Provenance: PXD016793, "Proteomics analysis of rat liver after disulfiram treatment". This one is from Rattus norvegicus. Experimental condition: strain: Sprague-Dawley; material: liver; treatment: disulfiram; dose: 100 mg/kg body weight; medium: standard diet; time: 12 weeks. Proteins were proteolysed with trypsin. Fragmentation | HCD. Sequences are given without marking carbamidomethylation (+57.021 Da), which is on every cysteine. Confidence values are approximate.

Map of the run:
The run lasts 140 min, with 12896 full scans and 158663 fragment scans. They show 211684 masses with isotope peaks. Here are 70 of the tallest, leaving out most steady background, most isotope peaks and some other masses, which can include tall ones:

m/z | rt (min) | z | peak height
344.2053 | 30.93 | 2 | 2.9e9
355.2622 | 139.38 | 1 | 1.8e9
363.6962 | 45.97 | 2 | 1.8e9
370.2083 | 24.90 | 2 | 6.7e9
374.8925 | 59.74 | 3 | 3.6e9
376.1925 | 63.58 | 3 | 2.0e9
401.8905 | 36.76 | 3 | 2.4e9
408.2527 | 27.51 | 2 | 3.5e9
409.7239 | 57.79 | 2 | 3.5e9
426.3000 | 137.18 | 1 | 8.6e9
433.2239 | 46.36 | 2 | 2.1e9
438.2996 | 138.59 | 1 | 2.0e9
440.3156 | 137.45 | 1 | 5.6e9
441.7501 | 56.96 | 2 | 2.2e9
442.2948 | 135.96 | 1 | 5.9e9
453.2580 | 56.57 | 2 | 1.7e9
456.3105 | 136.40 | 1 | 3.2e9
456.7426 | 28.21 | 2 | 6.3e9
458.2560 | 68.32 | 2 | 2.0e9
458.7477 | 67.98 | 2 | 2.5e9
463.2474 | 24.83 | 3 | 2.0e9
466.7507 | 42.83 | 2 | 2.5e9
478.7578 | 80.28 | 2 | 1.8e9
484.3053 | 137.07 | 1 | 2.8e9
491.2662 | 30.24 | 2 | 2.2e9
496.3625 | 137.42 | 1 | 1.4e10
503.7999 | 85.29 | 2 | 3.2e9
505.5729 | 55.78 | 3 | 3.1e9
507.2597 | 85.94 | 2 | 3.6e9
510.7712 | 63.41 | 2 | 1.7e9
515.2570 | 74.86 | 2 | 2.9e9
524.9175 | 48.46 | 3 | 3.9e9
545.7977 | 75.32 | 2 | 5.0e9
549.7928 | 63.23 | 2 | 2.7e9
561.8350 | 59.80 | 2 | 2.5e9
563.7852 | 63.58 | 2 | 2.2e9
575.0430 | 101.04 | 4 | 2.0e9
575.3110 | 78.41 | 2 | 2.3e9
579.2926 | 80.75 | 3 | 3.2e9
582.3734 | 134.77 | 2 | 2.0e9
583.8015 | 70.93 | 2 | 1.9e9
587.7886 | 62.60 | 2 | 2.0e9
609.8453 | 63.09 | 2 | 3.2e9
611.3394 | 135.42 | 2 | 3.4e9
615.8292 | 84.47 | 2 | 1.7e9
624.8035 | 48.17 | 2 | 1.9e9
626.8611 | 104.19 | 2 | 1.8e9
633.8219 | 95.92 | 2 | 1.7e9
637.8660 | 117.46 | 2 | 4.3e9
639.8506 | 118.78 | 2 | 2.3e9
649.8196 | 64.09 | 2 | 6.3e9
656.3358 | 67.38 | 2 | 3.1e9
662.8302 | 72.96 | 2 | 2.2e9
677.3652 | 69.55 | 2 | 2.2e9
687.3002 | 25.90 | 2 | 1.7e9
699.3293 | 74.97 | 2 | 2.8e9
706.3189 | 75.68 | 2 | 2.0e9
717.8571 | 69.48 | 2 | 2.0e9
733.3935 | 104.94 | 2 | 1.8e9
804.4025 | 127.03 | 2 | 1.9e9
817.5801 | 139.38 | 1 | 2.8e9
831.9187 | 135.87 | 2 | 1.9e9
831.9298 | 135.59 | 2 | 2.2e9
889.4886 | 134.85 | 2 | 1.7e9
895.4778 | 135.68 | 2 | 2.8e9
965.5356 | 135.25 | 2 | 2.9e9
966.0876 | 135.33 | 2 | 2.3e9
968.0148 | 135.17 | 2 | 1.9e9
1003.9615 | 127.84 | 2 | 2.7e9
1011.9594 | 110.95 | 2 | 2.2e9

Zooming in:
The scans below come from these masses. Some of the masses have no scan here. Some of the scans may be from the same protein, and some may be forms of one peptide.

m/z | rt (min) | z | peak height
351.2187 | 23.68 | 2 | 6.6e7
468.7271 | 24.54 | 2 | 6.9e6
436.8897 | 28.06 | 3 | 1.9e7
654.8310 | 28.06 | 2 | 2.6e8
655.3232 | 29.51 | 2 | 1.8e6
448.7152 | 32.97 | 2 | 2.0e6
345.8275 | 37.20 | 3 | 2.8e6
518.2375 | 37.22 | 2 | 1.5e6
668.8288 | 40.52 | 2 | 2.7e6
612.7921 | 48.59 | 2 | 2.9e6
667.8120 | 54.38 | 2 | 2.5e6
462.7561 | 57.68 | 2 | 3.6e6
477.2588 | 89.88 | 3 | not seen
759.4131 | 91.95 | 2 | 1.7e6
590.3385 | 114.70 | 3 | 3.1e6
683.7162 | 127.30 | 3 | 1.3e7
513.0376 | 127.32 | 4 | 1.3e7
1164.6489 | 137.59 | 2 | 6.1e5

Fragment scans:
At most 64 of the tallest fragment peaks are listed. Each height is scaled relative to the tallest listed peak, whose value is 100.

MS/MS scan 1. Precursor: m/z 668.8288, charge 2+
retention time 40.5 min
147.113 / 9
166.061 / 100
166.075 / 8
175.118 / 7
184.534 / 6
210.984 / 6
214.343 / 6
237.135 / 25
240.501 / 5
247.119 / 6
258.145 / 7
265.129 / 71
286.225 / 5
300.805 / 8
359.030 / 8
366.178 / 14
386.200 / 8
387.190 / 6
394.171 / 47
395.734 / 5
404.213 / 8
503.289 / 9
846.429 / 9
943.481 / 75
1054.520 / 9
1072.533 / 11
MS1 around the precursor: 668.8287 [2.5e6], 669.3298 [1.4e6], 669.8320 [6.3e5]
What each peak is: 147.113 y1, 404.213 y3, 503.289 y4, 846.429 y8, 943.481 y9, 1072.533 y10, 166.061 b1, 265.129 b2, 394.171 b3, 258.145 y2-H2O, 386.200 y3-H2O, 387.190 y3-NH3, 1054.520 y10-H2O, 247.119 b2-H2O, 237.135 a2, 366.178 a3
Sequences that fit:
1) [Formyl]-HVEPGNTAVQEK: 90%

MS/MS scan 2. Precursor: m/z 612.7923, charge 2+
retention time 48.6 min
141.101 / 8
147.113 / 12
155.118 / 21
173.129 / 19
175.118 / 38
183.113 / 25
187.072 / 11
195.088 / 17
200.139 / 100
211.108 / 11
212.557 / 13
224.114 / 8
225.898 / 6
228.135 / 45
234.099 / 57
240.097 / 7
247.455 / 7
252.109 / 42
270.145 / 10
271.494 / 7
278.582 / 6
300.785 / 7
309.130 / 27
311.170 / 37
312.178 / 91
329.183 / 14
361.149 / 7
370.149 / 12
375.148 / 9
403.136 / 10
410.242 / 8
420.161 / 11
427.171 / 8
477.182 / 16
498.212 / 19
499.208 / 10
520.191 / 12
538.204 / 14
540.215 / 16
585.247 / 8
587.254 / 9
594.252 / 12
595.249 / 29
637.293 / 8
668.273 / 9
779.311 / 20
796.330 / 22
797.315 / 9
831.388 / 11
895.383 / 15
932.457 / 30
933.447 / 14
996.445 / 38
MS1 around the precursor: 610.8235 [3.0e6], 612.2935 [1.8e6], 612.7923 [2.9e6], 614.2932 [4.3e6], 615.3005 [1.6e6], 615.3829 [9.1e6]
What each peak is: 147.113 y1, 540.215 y4, 668.273 y5, 796.330 y6, 996.445 y8, 228.135 b2, 329.183 b3, 779.311 y6-NH3, 211.108 b2-NH3, 311.170 b3-H2O, 410.242 b4-H2O, 200.139 a2
Sequences that fit:
1) NLTVQQDM[Oxidation]MK at M+1: 55%
2) NLTVQQDMM[Oxidation]K at M+1: 45%
Positional isomers that this scan does not fully resolve.

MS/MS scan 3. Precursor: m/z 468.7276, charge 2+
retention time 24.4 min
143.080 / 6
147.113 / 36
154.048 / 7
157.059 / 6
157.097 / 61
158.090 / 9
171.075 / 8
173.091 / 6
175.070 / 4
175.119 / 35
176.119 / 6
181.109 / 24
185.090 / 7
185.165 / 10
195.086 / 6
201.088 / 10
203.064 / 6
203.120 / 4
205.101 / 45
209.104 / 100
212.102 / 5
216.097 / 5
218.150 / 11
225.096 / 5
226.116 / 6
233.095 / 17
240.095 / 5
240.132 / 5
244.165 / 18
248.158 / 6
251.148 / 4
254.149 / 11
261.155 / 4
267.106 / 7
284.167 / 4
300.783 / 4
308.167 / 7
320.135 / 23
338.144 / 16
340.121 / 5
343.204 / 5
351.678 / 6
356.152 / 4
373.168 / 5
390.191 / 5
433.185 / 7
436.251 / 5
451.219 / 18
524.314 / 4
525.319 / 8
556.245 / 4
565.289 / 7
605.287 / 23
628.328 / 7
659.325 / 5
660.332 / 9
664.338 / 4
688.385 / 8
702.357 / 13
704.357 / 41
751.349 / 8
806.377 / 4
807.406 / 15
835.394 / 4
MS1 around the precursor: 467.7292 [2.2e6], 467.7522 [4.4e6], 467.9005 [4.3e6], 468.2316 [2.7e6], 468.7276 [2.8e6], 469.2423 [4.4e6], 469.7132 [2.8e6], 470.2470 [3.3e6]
What each peak is: 147.113 y1, 605.287 y5, 704.357 y6, 835.394 y7, 233.095 b2, 373.168 y3-NH3, 205.101 a2
Sequences that fit:
1) TMVSQQDK: 99%

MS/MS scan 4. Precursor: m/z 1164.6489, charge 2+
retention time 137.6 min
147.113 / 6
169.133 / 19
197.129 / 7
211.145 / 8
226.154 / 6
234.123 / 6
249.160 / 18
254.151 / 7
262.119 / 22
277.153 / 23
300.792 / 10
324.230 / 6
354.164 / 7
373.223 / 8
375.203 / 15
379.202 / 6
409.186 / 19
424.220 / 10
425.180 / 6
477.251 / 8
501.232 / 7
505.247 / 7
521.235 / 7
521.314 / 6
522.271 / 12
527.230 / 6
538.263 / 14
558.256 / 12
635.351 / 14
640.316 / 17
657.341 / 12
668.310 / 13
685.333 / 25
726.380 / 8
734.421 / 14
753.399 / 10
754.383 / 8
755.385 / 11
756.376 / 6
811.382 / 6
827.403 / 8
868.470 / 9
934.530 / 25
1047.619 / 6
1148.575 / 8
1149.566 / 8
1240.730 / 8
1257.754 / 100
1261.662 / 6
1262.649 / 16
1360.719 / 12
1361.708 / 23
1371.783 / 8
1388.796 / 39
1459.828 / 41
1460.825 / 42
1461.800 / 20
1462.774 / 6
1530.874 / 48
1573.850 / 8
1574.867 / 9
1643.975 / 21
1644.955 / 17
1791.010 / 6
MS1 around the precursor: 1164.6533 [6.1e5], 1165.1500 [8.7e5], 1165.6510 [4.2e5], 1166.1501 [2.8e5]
What each peak is: 147.113 y1, 521.314 y4, 635.351 y5, 734.421 y6, 934.530 y8, 1047.619 y9, 1257.754 y11, 1388.796 y12, 1459.828 y13, 1530.874 y14, 1643.975 y15, 1791.010 y16, 277.153 b2, 424.220 b3, 538.263 b4, 685.333 b5, 1240.730 y11-NH3, 1371.783 y12-NH3, 521.235 b4-NH3, 668.310 b5-NH3, 249.160 a2, 657.341 a5, 211.145 internal PL, 234.123 internal FN-CO, 262.119 internal FN, 324.230 internal PLI, 375.203 internal LFN, 409.186 internal FNF, 522.271 internal LFNF, 1460.825 y13 M+1
Sequences that fit:
1) YLFNFIAAMPLISLVNNFLK: 99%

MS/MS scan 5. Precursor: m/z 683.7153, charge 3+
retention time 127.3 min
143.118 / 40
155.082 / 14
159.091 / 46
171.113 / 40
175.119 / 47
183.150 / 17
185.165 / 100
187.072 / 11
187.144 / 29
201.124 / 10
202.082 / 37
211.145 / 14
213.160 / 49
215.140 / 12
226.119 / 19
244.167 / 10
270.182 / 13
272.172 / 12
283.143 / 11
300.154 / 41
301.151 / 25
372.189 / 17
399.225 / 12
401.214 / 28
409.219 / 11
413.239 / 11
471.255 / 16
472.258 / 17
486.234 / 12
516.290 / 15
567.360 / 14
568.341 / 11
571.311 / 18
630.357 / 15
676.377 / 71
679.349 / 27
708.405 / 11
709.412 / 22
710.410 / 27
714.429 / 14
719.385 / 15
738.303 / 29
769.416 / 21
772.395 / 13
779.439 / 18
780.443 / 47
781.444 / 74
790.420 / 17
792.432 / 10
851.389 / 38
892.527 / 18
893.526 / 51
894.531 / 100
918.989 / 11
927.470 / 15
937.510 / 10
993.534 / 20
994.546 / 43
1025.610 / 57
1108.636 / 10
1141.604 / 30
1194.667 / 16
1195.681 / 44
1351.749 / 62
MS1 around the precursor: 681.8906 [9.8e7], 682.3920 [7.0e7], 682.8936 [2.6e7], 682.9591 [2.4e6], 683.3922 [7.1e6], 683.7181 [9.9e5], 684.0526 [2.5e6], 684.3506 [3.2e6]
What each peak is: 175.119 y1, 401.214 y3, 630.357 y5, 937.510 y8, 994.546 y9, 1141.604 y10, 571.311 y10²⁺, 1351.749 y12, 676.377 y12²⁺, 769.416 y13²⁺, 918.989 y16²⁺, 213.160 b2, 270.182 b3, 399.225 b4, 185.165 a2, 300.154 internal LGE, 409.219 internal GHLT, 413.239 internal LGEL, 472.258 internal PLFGG, 486.234 internal GELW, 159.091 Imm-W
Sequences that fit:
1) VLGELWPLFGGHLTKPER: 99%

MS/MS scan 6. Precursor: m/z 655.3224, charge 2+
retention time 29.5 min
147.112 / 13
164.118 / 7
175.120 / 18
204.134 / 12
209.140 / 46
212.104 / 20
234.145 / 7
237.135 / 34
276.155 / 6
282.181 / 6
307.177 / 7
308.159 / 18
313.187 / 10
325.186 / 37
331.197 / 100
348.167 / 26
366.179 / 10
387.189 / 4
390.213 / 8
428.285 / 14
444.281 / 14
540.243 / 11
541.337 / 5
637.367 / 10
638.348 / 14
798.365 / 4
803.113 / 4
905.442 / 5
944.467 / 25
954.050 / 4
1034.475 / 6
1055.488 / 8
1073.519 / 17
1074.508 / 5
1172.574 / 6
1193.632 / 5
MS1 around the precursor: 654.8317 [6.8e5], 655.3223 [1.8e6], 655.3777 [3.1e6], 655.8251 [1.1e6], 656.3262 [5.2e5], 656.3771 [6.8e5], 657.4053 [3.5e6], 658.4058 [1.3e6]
What each peak is: 147.112 y1, 276.155 y2, 944.467 y9, 1073.519 y10, 1172.574 y11, 237.135 b2, 366.179 b3, 905.442 b9, 1034.475 b10, 387.189 y3-H2O, 1055.488 y10-H2O, 348.167 b3-H2O, 209.140 a2
Sequences that fit:
1) HVEPGNTAVQ[Deamidated]EK: 80%
2) HVEPGN[Deamidated]TAVQEK: 15%
Positional isomers that this scan does not fully resolve.

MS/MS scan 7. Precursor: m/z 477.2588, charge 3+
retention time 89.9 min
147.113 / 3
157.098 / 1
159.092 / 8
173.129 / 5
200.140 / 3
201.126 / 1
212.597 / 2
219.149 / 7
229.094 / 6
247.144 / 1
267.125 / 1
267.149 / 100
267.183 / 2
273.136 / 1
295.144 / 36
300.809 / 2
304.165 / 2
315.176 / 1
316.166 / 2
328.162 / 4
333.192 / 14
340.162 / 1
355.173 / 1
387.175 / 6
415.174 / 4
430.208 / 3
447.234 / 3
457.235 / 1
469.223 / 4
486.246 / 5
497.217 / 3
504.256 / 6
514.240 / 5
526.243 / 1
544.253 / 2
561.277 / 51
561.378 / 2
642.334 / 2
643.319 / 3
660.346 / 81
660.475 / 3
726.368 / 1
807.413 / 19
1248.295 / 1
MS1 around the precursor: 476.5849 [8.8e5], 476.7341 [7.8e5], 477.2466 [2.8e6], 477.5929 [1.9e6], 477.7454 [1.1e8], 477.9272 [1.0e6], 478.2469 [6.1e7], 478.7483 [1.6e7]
What each peak is: no ion series assigned
Sequences that fit: unknown

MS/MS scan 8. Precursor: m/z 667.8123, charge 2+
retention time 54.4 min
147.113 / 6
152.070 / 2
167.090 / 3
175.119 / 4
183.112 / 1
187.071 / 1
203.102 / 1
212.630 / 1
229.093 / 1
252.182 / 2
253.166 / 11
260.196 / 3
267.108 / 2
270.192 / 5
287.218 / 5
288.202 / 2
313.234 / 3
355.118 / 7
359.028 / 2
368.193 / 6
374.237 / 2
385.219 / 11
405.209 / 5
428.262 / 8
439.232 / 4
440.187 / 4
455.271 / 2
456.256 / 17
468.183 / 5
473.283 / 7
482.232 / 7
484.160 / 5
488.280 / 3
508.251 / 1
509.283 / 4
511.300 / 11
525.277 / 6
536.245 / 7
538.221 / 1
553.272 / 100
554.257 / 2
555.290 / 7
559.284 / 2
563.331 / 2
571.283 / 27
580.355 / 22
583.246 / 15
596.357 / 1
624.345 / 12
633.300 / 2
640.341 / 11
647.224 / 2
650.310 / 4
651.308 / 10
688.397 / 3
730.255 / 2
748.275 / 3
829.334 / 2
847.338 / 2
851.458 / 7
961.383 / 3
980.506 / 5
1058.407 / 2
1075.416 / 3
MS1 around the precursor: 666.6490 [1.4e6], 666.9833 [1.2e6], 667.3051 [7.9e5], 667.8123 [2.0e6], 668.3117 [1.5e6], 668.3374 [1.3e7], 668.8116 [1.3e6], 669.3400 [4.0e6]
What each peak is: 147.113 y1, 260.196 y2, 374.237 y3, 488.280 y4, 688.397 y6, 851.458 y7, 980.506 y8, 559.284 y9²⁺, 355.118 b3, 484.160 b4, 647.224 b5, 748.275 b6, 847.338 b7, 961.383 b8, 1075.416 b9, 538.221 b9²⁺, 730.255 b6-H2O, 829.334 b7-H2O, 1058.407 b9-NH3
Sequences that fit:
1) CGHEYTVNNLK: 90%

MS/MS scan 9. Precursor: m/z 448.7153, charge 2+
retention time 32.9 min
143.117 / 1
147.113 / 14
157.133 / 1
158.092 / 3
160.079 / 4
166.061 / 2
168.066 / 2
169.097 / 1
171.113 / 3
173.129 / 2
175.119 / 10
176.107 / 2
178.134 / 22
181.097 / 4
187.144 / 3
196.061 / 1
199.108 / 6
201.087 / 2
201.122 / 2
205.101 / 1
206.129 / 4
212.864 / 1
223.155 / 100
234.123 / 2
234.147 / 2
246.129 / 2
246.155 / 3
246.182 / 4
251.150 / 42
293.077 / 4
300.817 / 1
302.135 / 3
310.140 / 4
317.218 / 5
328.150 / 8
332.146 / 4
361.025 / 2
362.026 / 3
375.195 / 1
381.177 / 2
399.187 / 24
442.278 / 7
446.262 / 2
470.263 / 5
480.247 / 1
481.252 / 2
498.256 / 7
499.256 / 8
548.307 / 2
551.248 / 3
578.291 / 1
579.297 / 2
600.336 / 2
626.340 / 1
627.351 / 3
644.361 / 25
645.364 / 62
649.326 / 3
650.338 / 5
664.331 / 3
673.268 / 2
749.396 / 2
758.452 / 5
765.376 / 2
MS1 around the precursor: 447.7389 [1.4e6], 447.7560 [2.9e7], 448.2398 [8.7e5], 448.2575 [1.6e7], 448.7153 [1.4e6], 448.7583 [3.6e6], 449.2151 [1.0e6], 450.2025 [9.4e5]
What each peak is: 147.113 y1, 551.248 y4, 664.331 y5, 765.376 y6, 600.336 y5-CH4SO, 205.101 a2
Sequences that fit:
1) MTIM[Oxidation]EQK: 90%
Likely also present: HIPTEAVK/2 at m/z 447.76, with 246.182 y2, 251.150 b2, 317.218 y3, 446.262 y4, 578.291 b5, 644.361 y6, 649.326 b6

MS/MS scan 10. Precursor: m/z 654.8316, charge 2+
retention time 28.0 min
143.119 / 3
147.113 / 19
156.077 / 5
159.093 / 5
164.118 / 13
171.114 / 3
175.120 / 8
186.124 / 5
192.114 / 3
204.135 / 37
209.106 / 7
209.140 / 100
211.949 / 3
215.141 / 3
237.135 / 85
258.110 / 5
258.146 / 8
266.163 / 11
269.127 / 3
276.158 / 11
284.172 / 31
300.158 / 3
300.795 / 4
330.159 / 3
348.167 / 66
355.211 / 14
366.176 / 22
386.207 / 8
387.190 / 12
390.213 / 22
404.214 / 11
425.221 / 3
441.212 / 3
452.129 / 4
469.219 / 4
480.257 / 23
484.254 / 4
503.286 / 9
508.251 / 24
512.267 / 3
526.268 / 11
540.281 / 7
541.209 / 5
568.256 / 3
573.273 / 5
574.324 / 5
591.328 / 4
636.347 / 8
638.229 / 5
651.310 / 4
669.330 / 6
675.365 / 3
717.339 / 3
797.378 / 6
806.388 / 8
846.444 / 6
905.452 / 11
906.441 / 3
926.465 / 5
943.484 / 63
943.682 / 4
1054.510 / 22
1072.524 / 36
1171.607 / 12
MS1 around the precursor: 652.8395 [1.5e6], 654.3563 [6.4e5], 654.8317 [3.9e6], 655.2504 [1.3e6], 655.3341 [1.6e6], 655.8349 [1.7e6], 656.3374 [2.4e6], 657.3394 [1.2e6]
Against scan 1, this peptide measures about 27.99 Da lighter. Shared peaks include that scan's y1, y3, y4, y8, y9 and y10. Shifted by that mass: scan 1's b2 to 237.135, b3 to 366.176.
What each peak is: 147.113 y1, 276.158 y2, 404.214 y3, 503.286 y4, 574.324 y5, 675.365 y6, 846.444 y8, 943.484 y9, 1072.524 y10, 1171.607 y11, 237.135 b2, 366.176 b3, 806.388 b8, 905.452 b9, 258.146 y2-H2O, 386.207 y3-H2O, 387.190 y3-NH3, 926.465 y9-NH3, 1054.510 y10-H2O, 348.167 b3-H2O, 717.339 b7-H2O, 508.251 b10-H2O²⁺, 573.273 b11-NH3²⁺, 209.140 a2, 143.119 internal AV-CO, 171.114 internal AV, 258.110 internal QE, 269.127 internal PGN, 441.212 internal PGNTA, 540.281 internal PGNTAV
Sequences that fit:
1) HVEPGNTAVQEK: 99%

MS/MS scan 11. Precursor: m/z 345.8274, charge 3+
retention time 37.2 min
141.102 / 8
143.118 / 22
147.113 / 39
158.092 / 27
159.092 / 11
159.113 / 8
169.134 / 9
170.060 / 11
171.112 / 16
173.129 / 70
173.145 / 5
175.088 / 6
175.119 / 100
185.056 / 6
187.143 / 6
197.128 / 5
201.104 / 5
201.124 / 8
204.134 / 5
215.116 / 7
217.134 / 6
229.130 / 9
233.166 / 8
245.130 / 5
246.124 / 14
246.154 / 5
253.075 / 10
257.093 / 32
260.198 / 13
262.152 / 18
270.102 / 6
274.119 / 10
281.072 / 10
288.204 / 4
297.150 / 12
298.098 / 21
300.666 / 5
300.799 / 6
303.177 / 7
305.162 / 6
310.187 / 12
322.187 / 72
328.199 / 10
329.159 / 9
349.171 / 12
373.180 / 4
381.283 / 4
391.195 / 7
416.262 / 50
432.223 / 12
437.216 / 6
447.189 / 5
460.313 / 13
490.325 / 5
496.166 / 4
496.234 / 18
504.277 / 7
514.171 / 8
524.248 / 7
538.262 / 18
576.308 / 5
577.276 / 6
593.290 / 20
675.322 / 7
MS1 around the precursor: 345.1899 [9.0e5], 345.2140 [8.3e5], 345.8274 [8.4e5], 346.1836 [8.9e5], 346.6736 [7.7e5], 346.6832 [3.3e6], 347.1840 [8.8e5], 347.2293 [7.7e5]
What each peak is: 175.119 y1, 322.187 y2, 437.216 y3, 538.262 y4, 675.322 y5, 201.124 b2, 158.092 y1-NH3, 305.162 y2-NH3, 329.159 y5-H2O²⁺, 173.129 a2, 514.171 internal CHTD
Sequences that fit:
1) SLCHTDFR: 99%

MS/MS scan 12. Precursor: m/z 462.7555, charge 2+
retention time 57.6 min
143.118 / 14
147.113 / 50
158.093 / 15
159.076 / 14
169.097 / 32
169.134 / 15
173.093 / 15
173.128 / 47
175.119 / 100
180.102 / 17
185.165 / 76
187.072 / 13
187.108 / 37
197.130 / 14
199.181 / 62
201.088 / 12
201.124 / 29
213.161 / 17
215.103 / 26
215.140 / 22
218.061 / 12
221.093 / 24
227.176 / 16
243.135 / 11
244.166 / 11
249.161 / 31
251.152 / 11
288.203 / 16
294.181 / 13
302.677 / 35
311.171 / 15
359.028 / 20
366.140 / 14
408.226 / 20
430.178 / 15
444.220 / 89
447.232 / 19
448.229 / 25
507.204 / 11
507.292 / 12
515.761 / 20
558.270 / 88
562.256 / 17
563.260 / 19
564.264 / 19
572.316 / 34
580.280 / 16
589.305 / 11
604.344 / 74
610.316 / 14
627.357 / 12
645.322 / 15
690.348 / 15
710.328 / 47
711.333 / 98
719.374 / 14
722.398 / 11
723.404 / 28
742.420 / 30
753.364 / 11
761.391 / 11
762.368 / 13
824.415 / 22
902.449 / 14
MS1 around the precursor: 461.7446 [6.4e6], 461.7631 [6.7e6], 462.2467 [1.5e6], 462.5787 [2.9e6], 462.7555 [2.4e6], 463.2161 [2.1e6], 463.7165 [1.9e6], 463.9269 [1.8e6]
What each peak is: no ion series assigned
Sequences that fit: none found

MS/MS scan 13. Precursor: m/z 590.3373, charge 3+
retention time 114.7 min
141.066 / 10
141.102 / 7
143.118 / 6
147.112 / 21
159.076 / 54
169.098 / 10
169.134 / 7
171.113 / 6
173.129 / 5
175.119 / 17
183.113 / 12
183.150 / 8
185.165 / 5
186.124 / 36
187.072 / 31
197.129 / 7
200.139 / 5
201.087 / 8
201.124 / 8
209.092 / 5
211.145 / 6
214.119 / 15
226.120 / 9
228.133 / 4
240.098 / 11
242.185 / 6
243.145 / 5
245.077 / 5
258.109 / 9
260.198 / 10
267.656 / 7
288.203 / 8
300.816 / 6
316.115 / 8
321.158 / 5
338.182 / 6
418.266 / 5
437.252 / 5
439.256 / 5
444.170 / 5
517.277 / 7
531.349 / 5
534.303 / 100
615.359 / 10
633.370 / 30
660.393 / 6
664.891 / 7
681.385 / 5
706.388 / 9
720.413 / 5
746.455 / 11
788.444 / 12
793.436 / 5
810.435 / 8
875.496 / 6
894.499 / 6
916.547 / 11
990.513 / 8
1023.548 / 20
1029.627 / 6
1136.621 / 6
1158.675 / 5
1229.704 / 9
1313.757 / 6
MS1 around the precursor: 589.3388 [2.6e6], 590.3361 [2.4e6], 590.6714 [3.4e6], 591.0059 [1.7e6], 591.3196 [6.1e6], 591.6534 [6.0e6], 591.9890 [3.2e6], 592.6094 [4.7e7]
What each peak is: 175.119 y1, 338.182 y2, 437.252 y3, 534.303 y4, 267.656 y4²⁺, 633.370 y5, 746.455 y6, 875.496 y7, 990.513 y8, 1313.757 y11, 214.119 b2, 894.499 b8, 1023.548 b9, 1136.621 b10, 321.158 y2-NH3, 517.277 y4-NH3, 186.124 a2, 169.134 internal VP-CO, 183.150 internal PL-CO, 197.129 internal VP, 211.145 internal PL, 243.145 internal NK, 245.077 internal DE, 439.256 internal PLLD, 681.385 internal PLLDEI
Sequences that fit:
1) NVNKPLLDEIVPVYR: 99%

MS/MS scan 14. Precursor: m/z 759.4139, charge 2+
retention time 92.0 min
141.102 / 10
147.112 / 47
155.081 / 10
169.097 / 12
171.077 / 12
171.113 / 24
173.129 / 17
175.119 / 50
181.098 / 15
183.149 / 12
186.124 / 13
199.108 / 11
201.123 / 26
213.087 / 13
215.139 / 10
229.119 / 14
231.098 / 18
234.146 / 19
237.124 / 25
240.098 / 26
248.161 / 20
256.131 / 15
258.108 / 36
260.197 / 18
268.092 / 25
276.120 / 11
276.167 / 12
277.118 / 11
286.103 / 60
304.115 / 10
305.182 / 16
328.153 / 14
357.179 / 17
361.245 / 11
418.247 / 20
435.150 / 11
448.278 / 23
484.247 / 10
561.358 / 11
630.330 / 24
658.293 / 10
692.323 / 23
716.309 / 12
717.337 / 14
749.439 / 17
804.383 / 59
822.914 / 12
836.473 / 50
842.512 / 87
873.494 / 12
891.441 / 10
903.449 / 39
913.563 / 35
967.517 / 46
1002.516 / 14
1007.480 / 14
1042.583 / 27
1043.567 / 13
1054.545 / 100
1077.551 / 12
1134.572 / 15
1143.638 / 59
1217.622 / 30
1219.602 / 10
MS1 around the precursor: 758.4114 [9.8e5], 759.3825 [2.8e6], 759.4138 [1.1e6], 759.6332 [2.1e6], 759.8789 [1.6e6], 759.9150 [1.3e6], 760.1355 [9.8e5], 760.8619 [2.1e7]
What each peak is: 175.119 y1, 842.512 y8, 1042.583 y10, 1143.638 y11, 276.120 b3, 448.278 y9-H2O²⁺, 258.108 b3-H2O, 357.179 b4-H2O
Sequences that fit:
1) SSTVTEAPIAVVTSR: 90%

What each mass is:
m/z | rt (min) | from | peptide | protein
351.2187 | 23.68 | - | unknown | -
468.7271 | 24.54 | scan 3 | TMVSQQDK | Abcd3
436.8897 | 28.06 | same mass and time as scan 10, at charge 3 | HVEPGNTAVQEK | Hagh
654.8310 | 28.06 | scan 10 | HVEPGNTAVQEK | Hagh
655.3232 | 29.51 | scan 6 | HVEPGNTAVQ[Deamidated]EK (site uncertain) | Hagh
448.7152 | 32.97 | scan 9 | MTIM[Oxidation]EQK | Abcd3
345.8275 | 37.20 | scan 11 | SLCHTDFR | Hagh
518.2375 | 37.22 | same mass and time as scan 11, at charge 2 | SLCHTDFR | Hagh
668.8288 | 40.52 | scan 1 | [Formyl]-HVEPGNTAVQEK | Hagh
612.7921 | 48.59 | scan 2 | NLTVQQDM[Oxidation]MK at M+1 (site uncertain) | Hagh
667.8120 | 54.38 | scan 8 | CGHEYTVNNLK | Hagh
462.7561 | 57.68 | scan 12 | unknown | -
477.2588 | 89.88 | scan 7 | unknown | -
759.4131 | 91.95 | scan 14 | SSTVTEAPIAVVTSR | Nek9
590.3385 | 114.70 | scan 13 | NVNKPLLDEIVPVYR | Acbd3
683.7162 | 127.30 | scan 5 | VLGELWPLFGGHLTKPER | Abcd3
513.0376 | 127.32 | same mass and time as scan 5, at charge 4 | VLGELWPLFGGHLTKPER | Abcd3
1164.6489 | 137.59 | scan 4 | YLFNFIAAMPLISLVNNFLK | Abcd3

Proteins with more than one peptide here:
- Scans 1, 2, 6, 8, 10 and 11: 4 peptides of Hydroxyacylglutathione hydrolase, mitochondrial (Hagh, O35952). These scans cover residues 33-40, 42-51, 220-230 and 234-245 of its 309 residues.
- Scans 3, 4, 5 and 9: 4 peptides of ATP-binding cassette sub-family D member 3 (Abcd3, P16970). These scans cover residues 125-144, 254-260, 409-416 and 485-502 of its 659 residues.